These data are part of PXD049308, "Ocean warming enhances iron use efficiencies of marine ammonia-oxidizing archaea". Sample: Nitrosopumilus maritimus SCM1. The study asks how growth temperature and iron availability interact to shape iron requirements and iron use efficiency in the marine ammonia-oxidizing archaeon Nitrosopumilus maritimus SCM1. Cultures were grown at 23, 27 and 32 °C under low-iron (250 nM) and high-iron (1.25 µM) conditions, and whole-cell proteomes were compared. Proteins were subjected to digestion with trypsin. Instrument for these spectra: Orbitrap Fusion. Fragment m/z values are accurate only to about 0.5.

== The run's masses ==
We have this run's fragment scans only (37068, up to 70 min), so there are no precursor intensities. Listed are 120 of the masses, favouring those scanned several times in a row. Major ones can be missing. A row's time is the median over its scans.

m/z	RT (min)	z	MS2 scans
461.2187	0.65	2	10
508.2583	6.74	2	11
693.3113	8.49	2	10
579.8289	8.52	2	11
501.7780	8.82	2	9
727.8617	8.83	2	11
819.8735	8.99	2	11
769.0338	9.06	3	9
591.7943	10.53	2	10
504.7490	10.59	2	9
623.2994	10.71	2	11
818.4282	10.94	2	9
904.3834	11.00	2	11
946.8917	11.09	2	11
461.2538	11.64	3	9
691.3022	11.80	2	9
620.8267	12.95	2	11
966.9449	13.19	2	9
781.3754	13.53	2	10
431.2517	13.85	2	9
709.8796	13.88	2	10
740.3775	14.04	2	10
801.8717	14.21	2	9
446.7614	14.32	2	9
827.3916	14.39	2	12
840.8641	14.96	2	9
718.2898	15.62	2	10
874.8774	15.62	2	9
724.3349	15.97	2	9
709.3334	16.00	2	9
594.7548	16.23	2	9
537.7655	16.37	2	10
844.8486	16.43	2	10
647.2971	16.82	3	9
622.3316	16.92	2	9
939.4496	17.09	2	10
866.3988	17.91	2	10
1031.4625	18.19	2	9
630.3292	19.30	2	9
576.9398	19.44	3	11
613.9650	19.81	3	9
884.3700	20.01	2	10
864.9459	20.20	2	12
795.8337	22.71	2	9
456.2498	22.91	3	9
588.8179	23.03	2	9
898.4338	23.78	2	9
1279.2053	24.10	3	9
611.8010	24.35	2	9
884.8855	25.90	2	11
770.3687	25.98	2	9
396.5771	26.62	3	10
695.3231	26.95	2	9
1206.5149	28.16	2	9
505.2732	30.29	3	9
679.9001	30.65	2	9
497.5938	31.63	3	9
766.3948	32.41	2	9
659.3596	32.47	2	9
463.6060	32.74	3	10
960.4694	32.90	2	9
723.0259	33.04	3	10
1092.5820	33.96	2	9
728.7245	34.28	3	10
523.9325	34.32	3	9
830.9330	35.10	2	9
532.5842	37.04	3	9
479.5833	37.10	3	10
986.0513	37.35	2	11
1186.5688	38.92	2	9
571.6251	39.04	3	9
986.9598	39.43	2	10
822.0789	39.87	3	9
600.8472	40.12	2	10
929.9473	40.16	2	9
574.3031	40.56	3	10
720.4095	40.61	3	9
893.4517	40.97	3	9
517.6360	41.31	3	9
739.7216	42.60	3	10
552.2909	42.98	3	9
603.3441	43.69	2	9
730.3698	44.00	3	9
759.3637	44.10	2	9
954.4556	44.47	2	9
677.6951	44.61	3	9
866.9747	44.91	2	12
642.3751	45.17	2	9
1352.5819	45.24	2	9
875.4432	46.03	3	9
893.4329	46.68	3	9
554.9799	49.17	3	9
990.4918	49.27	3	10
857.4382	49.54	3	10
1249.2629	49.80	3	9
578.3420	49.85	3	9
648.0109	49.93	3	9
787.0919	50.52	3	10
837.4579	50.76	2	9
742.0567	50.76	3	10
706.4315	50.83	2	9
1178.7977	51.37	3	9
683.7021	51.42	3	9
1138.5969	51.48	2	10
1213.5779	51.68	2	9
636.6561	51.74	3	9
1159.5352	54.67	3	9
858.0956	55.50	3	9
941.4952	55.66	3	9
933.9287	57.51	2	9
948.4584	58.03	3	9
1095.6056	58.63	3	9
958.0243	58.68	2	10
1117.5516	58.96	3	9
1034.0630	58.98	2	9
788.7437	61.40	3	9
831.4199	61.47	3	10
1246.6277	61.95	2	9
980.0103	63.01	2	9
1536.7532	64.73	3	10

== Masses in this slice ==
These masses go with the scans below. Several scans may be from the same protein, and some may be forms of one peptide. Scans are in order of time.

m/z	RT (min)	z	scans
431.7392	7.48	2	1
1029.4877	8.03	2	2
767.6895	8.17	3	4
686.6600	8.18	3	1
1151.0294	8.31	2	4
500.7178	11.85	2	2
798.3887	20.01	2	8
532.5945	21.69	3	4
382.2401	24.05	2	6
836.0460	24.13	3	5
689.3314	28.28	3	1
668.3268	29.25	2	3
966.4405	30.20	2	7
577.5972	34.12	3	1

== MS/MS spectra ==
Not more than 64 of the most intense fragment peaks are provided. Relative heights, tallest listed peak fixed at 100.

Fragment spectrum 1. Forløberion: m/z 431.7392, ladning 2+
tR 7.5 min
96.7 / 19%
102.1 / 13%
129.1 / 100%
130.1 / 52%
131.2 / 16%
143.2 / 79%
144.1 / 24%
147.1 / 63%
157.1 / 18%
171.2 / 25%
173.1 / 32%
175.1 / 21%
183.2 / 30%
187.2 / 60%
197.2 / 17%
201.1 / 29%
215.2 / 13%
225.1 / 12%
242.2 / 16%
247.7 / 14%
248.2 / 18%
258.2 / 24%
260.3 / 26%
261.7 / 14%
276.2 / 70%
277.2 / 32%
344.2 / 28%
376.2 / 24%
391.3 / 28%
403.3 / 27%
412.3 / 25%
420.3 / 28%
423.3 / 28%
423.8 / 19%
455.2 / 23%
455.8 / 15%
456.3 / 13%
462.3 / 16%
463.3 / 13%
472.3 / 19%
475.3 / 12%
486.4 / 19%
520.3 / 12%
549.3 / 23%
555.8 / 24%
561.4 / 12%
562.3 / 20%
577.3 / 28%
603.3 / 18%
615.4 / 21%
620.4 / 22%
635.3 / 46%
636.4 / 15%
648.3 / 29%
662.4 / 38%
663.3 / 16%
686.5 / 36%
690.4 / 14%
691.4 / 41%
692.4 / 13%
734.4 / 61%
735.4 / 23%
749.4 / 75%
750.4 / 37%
Marked peaks: y1-H2O 129.1, y1 147.1, y2-H2O 242.2, y2 260.3, y3 391.3, b4-NH3 455.2, b4 472.3, b5 603.3, y5 635.3, y5 M+1 636.4, y6 734.4, y6 M+1 735.4
Proposed sequence: KVEDMIK
Assignment confidence: near certain

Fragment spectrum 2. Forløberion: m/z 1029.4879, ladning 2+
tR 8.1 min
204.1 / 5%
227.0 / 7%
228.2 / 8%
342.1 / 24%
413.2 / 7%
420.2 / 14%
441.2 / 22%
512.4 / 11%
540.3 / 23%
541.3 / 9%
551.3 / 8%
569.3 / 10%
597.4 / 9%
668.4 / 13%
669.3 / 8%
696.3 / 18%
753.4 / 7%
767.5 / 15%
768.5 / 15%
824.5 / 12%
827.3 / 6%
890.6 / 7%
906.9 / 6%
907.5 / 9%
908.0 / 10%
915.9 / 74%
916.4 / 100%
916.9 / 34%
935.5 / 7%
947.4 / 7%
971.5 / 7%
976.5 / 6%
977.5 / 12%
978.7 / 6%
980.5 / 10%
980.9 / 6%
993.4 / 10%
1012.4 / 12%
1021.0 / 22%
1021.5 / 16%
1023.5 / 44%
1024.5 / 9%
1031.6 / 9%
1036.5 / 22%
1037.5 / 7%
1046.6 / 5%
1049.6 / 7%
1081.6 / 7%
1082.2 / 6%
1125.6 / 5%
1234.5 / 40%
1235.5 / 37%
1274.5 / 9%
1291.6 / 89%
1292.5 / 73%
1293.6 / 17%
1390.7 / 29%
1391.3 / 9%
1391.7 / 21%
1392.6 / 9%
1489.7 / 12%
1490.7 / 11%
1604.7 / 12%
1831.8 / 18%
Marked peaks: y2 204.1, b2 228.2, y4 420.2, b5-H2O 551.3, b5 or y11++ 569.3, b6 668.4, b15-H2O++ 753.4, b7 767.5, b8 824.5, y18-H2O++ 906.9, y18++ 915.9, y9-NH3 976.5, y9 993.4, y12 1234.5, y12 M+1 1235.5, y13-NH3 1274.5, y13 1291.6, y13 M+1 1292.5, y14 1390.7, y15 1489.7, y15 M+1 1490.7, y16 1604.7
Proposed sequence: VKPEDVVGPGSSQNEDSEGK
Assignment confidence: near certain

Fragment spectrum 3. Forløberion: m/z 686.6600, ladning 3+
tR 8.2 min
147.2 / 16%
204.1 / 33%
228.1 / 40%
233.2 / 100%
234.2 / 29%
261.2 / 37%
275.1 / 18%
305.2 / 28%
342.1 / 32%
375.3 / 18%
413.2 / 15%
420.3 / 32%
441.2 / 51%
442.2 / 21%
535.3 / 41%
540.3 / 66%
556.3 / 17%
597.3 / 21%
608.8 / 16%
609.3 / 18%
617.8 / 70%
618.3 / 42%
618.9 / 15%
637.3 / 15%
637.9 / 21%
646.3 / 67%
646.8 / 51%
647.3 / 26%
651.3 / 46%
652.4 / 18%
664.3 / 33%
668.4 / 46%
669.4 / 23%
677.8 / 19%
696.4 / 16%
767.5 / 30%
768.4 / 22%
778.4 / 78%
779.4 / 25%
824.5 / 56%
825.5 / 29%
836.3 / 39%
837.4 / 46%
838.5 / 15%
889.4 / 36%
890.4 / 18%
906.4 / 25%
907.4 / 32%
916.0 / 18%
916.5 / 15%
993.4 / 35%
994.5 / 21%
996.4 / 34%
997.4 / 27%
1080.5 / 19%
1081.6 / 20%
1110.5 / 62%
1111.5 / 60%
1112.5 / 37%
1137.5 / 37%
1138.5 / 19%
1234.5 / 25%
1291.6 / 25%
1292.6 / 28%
The same neutral mass as scan 2, at another charge and at about the same time. Recurring here: scan 2's b7, b8, y2, y4, y9, y12, y13 and y18++.
Marked peaks: y1 147.2, y2 204.1, b2 or b4++ 228.1, y4 420.3, y5 535.3, y12-H2O++ 608.8, y12++ 617.8, y13-H2O++ 637.3, y13++ 646.3, b6-NH3 651.3, b6-NH3 M+1 652.4, y6 664.3, b6 668.4, b6 M+1 669.4, b7 767.5, y7 778.4, y7 M+1 779.4, b8 824.5, b8 M+1 825.5, y8 906.4, y18++ 916.0, y9 993.4, y9 M+1 994.5, y10 1080.5, y11 1137.5, y11 M+1 1138.5, y12 1234.5, y13 1291.6
Proposed sequence: VKPEDVVGPGSSQNEDSEGK
Assignment confidence: near certain

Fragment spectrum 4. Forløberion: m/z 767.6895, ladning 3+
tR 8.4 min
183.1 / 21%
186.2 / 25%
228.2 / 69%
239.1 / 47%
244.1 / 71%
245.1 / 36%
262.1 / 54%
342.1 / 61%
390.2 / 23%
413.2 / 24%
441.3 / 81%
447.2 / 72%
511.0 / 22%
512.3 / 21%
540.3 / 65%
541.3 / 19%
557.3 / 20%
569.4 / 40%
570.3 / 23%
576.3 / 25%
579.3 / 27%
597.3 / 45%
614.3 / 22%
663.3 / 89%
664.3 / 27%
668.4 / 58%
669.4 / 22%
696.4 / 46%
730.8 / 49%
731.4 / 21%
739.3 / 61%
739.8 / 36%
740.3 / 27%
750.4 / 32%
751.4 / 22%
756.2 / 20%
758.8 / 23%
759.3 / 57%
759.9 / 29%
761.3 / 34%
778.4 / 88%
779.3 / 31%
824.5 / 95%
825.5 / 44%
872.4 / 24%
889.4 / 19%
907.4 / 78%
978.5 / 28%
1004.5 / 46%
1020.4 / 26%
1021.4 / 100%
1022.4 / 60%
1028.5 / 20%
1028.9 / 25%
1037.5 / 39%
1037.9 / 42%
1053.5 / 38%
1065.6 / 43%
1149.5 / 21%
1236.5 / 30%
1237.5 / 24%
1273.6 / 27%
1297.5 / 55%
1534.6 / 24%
Relative to scan 2, this peptide measures about 243.09 Da heavier. Recurring here: scan 2's b2, b6 and b8. Moved by the same mass, divided by the ion's charge: that scan's y2 to 447.2 (y4 here), y4 to 663.3 (y6 here), y9 to 1236.5 (y11 here), y13 to 1534.6 (y15 here), y18++ to 1037.9 (y20++ here).
Marked peaks: b2 228.2, y2 262.1, y3 390.2, b8++ 413.2, y4 447.2, b5 569.4, y5 576.3, y6 663.3, y6 M+1 664.3, b6 668.4, b6 M+1 669.4, y14++ 739.3, b7-NH3 750.4, y15-H2O++ 758.8, y7 778.4, y7 M+1 779.3, b8 824.5, b8 M+1 825.5, y8-H2O 889.4, y8 907.4, b10 978.5, b20++ 1020.4, y9 1021.4, y9 M+1 1022.4, y20-H2O++ 1028.5, y20++ 1037.9, b11 1065.6, y10 1149.5, y11 1236.5, y11 M+1 1237.5, y15 1534.6
Proposed sequence: VKPEDVVGPGSSQNEDSEGKQD
Assignment confidence: near certain

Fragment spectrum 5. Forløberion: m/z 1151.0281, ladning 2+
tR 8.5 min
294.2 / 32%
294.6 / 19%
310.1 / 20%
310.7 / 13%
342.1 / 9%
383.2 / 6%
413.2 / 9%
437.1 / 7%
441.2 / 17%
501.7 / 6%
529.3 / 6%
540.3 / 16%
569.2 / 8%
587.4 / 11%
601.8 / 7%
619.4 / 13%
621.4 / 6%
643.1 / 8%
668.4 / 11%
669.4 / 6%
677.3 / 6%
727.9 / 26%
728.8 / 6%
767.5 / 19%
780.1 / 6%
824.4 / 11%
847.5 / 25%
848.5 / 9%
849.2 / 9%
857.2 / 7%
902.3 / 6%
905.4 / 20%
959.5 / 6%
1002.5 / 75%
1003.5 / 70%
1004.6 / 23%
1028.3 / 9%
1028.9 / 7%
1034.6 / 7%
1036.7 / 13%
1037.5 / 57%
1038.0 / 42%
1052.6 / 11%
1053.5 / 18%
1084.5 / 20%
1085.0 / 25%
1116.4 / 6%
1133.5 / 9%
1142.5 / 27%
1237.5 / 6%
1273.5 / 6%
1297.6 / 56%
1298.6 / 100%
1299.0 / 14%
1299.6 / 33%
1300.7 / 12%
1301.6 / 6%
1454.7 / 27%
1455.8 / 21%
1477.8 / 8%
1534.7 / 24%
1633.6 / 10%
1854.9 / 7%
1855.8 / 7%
Same neutral mass as scan 4, in a different charge state and at about the same time. Shared peaks include scan 4's b5, b6, b8, y15 and y20++.
Marked peaks: b4-NH3 437.1, b5 569.2, b6 668.4, b6 M+1 669.4, b7 767.5, b8 824.4, y20++ 1037.5, b21++ 1084.5, y14 1477.8, y15 1534.7, y16 1633.6, b18 1854.9, b18 M+1 1855.8
Proposed sequence: VKPEDVVGPGSSQNEDSEGKQD
Assignment confidence: very likely

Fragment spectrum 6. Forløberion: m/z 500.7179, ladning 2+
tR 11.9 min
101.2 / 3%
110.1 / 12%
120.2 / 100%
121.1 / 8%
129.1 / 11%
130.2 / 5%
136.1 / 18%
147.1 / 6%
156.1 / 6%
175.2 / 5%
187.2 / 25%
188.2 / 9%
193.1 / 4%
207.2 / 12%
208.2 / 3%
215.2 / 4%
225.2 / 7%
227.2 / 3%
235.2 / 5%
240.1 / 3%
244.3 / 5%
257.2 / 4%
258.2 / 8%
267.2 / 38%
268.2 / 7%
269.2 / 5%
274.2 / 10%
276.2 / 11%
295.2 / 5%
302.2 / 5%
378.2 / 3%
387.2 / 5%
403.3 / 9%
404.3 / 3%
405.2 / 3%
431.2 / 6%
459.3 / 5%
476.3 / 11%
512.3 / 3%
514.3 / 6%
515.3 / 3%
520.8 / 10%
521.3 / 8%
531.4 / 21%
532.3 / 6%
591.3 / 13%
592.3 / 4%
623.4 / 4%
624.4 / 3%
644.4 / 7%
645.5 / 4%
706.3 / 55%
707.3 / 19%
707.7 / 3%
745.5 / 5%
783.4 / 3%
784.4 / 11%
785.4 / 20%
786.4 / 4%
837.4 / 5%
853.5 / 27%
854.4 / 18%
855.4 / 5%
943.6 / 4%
Marked peaks: y1-H2O 129.1, y1 147.1, y2-H2O 258.2, a2 267.2, y2 276.2, b2 295.2, y3-H2O 387.2, y4-NH3 459.3, y4 476.3, y5 591.3, y5 M+1 592.3, y6 706.3, y7 853.5, b7 854.4, b7 M+1 855.4
Proposed sequence: FFDDAEEK
Assignment confidence: near certain

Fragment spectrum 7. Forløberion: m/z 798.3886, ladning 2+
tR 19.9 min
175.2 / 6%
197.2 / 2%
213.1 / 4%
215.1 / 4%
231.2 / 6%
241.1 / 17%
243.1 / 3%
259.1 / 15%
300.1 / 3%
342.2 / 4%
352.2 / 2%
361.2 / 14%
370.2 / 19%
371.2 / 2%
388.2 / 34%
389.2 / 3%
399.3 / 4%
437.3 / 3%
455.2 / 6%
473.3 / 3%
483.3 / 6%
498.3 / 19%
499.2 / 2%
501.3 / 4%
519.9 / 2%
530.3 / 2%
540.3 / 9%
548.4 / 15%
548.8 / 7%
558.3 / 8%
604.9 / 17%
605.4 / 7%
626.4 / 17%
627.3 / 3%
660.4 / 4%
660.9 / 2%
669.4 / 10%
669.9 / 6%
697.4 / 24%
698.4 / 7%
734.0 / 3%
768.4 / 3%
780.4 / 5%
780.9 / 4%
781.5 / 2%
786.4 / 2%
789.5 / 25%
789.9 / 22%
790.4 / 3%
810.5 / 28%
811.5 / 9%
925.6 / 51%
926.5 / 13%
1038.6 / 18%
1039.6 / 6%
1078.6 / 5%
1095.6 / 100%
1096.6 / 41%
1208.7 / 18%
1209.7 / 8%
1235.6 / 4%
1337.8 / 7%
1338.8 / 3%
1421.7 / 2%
Marked peaks: y1 175.2, a2 231.2, b2-H2O 241.1, b2 259.1, y3 361.2, b3-H2O 370.2, b3 388.2, b3 M+1 389.2, a4 473.3, b4-H2O 483.3, y4 498.3, y4 M+1 499.2, b4 501.3, y9++ 519.9, a5 530.3, b5-H2O 540.3, y10++ 548.4, b5 558.3, y11++ 604.9, y5 626.4, y5 M+1 627.3, y12-H2O++ 660.4, y12++ 669.4, y6 697.4, y6 M+1 698.4, y13++ 734.0, b7-H2O 768.4, b7 786.4, precursor-H2O++ 789.5, y7 810.5, y7 M+1 811.5, y8 925.6, y8 M+1 926.5, y9 1038.6, y9 M+1 1039.6, y10-NH3 1078.6, y10 1095.6, y10 M+1 1096.6, y11 1208.7, y11 M+1 1209.7, b11 1235.6, y12 1337.8, y12 M+1 1338.8, b13 1421.7
Proposed sequence: EEEIGLDLAQHGER
Assignment confidence: near certain

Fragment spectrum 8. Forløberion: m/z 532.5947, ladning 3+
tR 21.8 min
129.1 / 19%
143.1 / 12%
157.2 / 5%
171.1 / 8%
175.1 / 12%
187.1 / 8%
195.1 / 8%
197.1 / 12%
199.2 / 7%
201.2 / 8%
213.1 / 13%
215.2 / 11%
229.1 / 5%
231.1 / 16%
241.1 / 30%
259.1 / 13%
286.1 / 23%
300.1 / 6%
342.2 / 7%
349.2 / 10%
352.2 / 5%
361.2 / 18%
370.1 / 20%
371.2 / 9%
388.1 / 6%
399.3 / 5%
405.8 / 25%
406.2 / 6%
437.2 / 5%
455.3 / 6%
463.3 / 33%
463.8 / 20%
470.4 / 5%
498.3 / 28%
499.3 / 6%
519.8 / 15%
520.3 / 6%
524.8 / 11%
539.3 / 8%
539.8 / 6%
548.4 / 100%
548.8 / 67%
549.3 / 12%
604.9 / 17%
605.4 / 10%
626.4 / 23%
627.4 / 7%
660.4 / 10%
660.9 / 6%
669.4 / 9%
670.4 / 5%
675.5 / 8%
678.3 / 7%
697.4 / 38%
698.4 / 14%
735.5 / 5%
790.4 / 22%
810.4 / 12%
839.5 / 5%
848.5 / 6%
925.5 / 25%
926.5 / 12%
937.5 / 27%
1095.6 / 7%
The same neutral mass as scan 7, in a different charge state, but 2 min later. The peaks in common include scan 7's y6, y7, y8, y9++, y10, y10++, y11++ and y12++.
Marked peaks: y1-H2O 157.2, y1 175.1, a2 231.1, b2-H2O 241.1, b2 259.1, y2-H2O 286.1, y6++ 349.2, y3 361.2, b3-H2O 370.1, b3 388.1, y7++ 405.8, y8++ 463.3, y4 498.3, y4 M+1 499.3, y9++ 519.8, y10-H2O++ 539.3, y10++ 548.4, y11++ 604.9, y5 626.4, y5 M+1 627.4, y12-H2O++ 660.4, y12++ 669.4, y6 697.4, y6 M+1 698.4, y7 810.4, y8 925.5, y8 M+1 926.5, y10 1095.6
Proposed sequence: EEEIGLDLAQHGER
Assignment confidence: near certain

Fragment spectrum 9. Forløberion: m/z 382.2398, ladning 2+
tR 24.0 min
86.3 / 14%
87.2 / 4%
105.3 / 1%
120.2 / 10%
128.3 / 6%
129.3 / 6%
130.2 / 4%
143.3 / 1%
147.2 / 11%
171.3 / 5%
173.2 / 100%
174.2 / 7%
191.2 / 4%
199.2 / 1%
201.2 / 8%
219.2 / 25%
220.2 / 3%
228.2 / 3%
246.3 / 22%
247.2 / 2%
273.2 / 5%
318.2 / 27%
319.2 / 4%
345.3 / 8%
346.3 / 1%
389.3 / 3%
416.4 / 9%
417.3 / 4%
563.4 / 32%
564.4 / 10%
Marked peaks: Imm-L/I 86.3, Imm-F 120.2, y1 147.2, a2 173.2, b2 201.2, y2-H2O 228.2, y2 246.3, y3 345.3, y4 416.4, y5 563.4, y5 M+1 564.4
Proposed sequence: SIFAVVK
Assignment confidence: near certain

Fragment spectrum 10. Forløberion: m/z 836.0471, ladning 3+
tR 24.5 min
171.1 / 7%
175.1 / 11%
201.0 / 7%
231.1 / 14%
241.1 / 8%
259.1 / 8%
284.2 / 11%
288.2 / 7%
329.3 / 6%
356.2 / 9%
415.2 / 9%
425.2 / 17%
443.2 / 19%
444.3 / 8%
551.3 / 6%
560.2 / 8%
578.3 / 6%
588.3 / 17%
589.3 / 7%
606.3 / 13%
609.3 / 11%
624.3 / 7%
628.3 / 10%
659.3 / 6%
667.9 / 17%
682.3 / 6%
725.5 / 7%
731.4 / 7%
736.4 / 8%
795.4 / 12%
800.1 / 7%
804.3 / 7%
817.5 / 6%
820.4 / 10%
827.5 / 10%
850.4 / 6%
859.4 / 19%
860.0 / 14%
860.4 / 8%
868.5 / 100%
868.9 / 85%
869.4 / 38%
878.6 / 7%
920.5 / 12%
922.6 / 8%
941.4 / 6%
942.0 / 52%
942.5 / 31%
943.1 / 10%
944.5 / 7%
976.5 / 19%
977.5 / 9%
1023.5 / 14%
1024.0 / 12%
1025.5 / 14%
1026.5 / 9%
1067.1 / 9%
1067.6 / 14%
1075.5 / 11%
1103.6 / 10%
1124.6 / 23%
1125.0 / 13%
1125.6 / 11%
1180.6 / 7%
Marked peaks: a2 or b4++ 231.1, b2-H2O 241.1, b2 259.1, y2 284.2, b3-H2O 356.2, b4-H2O 443.2, b4-H2O M+1 444.3, b5-H2O 606.3, y16+++ 628.3, y14++ 820.4, b7-H2O 850.4, y15-H2O++ 859.4, y15++ or b7 868.5, y16++ 942.0, y17++ 1023.5, y18++ 1067.1, y19++ 1124.6
Proposed sequence: EEDSYFPC(+57.02)VASHDSLKDEIHK
Assignment confidence: very likely

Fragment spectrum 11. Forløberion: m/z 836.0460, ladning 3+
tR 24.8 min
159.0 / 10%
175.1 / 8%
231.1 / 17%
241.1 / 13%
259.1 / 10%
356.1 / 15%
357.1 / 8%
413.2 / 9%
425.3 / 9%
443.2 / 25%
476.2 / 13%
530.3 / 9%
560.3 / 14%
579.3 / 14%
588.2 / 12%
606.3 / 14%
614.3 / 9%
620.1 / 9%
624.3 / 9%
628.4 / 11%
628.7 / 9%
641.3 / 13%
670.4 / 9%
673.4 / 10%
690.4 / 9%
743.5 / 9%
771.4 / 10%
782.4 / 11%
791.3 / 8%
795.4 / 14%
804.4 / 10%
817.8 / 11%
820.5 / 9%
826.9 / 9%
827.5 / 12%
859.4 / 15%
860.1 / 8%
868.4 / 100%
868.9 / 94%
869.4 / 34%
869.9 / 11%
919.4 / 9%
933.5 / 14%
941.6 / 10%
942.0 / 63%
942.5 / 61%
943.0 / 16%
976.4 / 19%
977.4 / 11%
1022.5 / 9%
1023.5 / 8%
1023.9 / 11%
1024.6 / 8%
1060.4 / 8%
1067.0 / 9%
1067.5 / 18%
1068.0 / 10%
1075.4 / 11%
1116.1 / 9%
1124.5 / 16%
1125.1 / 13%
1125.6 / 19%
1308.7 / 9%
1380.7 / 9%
Same precursor as scan 10 and at about the same time. Shared peaks include that scan's b2, y16++, y17++, y18++ and y19++.
Marked peaks: a2 or b4++ 231.1, b2-H2O 241.1, b2 259.1, b3-H2O 356.1, b4-H2O 443.2, b5 or y5-NH3 624.3, y5 641.3, y12++ 690.4, b6 771.4, b7 or y15++ 868.4, y16++ 942.0, y17++ 1023.9, y18++ 1067.0, y19++ 1124.5, y11 1308.7
Proposed sequence: EEDSYFPC(+57.02)VASHDSLKDEIHK
Assignment confidence: near certain

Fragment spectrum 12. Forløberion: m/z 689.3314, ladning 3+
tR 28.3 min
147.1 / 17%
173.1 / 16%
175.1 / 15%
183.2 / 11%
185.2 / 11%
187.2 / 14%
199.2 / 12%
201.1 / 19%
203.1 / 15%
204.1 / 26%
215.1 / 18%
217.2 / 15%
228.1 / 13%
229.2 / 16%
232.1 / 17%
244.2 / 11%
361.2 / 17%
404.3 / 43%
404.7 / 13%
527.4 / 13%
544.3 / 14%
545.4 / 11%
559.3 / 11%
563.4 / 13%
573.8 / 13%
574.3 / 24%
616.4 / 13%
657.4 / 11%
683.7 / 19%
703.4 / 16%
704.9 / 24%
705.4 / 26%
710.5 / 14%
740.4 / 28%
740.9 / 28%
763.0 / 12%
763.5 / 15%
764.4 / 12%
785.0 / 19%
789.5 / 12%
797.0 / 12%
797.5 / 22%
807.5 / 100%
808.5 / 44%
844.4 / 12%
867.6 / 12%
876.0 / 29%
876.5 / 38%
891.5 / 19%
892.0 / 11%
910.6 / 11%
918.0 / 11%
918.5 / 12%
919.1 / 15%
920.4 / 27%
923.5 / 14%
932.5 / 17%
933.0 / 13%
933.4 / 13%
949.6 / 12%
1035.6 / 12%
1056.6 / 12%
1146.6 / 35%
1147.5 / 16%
Marked peaks: y1 147.1, a2 204.1, b2 232.1, y3 or b3 361.2, y7++ 404.3, y5 563.4, b10++ or y10-H2O++ 573.8, precursor-H2O+++ 683.7, y6 710.5, y7 807.5, y7 M+1 808.5, b15-H2O++ or y15-H2O++ 844.4, y16++ 918.0, y8 920.4, y9 1035.6, b10 1146.6, b10 M+1 1147.5
Proposed sequence: C(+57.02)AEELKNGEDIPFSDLTK
Assignment confidence: very likely

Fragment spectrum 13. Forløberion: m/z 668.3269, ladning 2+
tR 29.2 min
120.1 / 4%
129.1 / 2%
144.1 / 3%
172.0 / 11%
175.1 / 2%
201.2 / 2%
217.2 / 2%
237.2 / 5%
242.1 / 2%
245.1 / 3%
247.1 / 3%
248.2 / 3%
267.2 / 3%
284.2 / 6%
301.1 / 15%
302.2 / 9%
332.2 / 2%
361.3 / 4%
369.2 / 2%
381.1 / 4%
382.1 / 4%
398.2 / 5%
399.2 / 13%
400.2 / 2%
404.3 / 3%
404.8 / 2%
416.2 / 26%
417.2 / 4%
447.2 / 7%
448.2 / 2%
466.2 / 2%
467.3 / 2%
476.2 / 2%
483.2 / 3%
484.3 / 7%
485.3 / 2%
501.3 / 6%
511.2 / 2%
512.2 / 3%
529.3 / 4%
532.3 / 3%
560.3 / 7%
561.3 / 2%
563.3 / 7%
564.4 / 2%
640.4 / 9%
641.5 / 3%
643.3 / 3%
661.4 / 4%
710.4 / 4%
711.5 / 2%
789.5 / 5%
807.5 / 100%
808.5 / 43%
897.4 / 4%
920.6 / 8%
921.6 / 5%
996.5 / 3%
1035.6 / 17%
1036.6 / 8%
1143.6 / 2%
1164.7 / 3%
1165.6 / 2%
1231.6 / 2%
Relative to scan 12, the neutral mass is about 730.33 Da lighter. Shared peaks include that scan's y5, y6, y7, y7++, y8 and y9. Moved by the same mass: that scan's b10 to 416.2 (b4 here).
Marked peaks: Imm-F 120.1, y1-H2O 129.1, a2 144.1, b2 172.0, y2 248.2, b3-NH3 284.2, b3 301.1, y3 361.3, b4-H2O 398.2, b4-NH3 399.2, b4-NH3 M+1 400.2, y7++ 404.3, b4 416.2, b4 M+1 417.2, y4 476.2, a5 501.3, b5-H2O 511.2, b5-NH3 512.2, b5 529.3, y5 563.3, y5 M+1 564.4, y6 710.4, y6 M+1 711.5, y7-H2O 789.5, y7 807.5, y7 M+1 808.5, y8 920.6, y8 M+1 921.6, y9 1035.6, y9 M+1 1036.6, y10 1164.7, y10 M+1 1165.6
Proposed sequence: NGEDIPFSDLTK
Assignment confidence: near certain

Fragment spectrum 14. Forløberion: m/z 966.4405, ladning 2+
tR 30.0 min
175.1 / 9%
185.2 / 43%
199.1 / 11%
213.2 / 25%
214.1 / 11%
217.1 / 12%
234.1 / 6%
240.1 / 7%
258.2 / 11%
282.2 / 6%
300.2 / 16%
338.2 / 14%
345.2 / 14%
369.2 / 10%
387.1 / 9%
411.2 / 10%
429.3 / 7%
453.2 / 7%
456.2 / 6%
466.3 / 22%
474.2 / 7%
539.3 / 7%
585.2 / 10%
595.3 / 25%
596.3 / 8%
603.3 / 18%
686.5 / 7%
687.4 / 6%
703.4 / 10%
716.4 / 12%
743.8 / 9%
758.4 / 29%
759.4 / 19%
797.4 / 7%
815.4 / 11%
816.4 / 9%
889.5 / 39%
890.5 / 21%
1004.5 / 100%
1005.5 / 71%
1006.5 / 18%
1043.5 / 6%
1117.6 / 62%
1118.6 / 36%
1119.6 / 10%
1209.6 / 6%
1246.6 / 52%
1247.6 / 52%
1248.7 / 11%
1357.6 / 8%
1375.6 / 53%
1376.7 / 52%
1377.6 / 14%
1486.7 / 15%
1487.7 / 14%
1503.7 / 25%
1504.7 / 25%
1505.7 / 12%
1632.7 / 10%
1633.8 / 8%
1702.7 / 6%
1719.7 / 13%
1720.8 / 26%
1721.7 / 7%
Marked peaks: y1 175.1, a2 185.2, b2 213.2, b3-H2O 282.2, b3 300.2, y2 338.2, b4-H2O 411.2, b4 429.3, y3 466.3, b5-H2O 539.3, y4 595.3, y4 M+1 596.3, b6 686.5, y5 758.4, b7-H2O 797.4, b7 815.4, y6 889.5, y6 M+1 890.5, y7 1004.5, y7 M+1 1005.5, b9 1043.5, y8 1117.6, y8 M+1 1118.6, y9 1246.6, y10-H2O 1357.6, y10 1375.6, y10 M+1 1376.7, y11-NH3 1486.7, y11-NH3 M+1 1487.7, y11 1503.7, y11 M+1 1504.7, y12 1632.7, y12 M+1 1633.8, y13-NH3 1702.7, y13 1719.7
Proposed sequence: VLSEQEEIDMYEQYR
Assignment confidence: near certain

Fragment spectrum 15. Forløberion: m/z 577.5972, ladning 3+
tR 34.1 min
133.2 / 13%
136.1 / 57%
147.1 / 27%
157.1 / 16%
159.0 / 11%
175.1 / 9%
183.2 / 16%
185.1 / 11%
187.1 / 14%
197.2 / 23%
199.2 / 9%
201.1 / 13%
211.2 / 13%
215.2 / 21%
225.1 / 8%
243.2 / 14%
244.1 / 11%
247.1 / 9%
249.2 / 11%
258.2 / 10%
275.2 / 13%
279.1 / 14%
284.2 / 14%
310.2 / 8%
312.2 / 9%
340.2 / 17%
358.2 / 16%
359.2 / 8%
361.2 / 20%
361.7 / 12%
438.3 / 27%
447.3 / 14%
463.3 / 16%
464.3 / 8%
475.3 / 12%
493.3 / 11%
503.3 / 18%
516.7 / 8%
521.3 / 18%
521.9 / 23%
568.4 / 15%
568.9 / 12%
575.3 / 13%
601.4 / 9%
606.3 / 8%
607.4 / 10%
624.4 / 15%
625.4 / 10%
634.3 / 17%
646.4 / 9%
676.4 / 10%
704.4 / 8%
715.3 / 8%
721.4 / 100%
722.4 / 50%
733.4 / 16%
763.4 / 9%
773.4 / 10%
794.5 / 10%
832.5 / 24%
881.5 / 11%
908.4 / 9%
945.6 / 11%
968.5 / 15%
Marked peaks: Imm-Y 136.1, y1 147.1, Imm-W 159.0, a2 215.2, b2-H2O 225.1, b2 243.2, y2-NH3 258.2, y2 275.2, b3-H2O 340.2, b3 358.2, y3 438.3, a4 493.3, b4 521.3, y4-NH3 607.4, y4 624.4, b5 634.3, y5-NH3 704.4, y5 721.4, y5 M+1 722.4, b6 763.4, y6 881.5, y7 968.5
Proposed sequence: EIDYLESC(+57.02)PWYQK
Assignment confidence: near certain

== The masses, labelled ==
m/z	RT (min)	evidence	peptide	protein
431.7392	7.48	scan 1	KVEDMIK	Hemerythrin-like domain-containing protein (A9A2L0)
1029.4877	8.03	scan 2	VKPEDVVGPGSSQNEDSEGK	Uncharacterized protein (A9A4B9)
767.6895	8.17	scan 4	VKPEDVVGPGSSQNEDSEGKQD	Uncharacterized protein (A9A4B9)
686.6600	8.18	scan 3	VKPEDVVGPGSSQNEDSEGK	Uncharacterized protein (A9A4B9)
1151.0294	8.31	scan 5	VKPEDVVGPGSSQNEDSEGKQD	Uncharacterized protein (A9A4B9)
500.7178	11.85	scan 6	FFDDAEEK	Hemerythrin-like domain-containing protein (A9A2L0)
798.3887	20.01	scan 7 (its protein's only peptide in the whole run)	EEEIGLDLAQHGER	Ammonium transporter (A9A2R7) (rests on one peptide)
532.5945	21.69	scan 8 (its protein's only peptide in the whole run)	EEEIGLDLAQHGER	Ammonium transporter (A9A2R7) (rests on one peptide)
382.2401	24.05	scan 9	SIFAVVK	Hemerythrin-like domain-containing protein (A9A2L0)
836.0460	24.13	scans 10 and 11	EEDSYFPC(+57.02)VASHDSLKDEIHK	Hemerythrin-like domain-containing protein (A9A2L0)
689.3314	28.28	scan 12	C(+57.02)AEELKNGEDIPFSDLTK	Hemerythrin-like domain-containing protein (A9A2L0)
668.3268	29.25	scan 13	NGEDIPFSDLTK	Hemerythrin-like domain-containing protein (A9A2L0)
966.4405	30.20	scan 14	VLSEQEEIDMYEQYR	Hemerythrin-like domain-containing protein (A9A2L0)
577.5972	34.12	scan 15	EIDYLESC(+57.02)PWYQK	Hemerythrin-like domain-containing protein (A9A2L0)

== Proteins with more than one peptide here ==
- Scans 1, 6, 9, 10, 11, 12, 13, 14 and 15: 8 peptides of Hemerythrin-like domain-containing protein (Nmar_1353, A9A2L0). These scans cover residues 24-41, 58-78 and 131-180 of its 180 residues.
- Scans 2, 3, 4 and 5: 2 peptides of Uncharacterized protein (Nmar_0712, A9A4B9). These scans cover residues 92-113 of its 113 residues.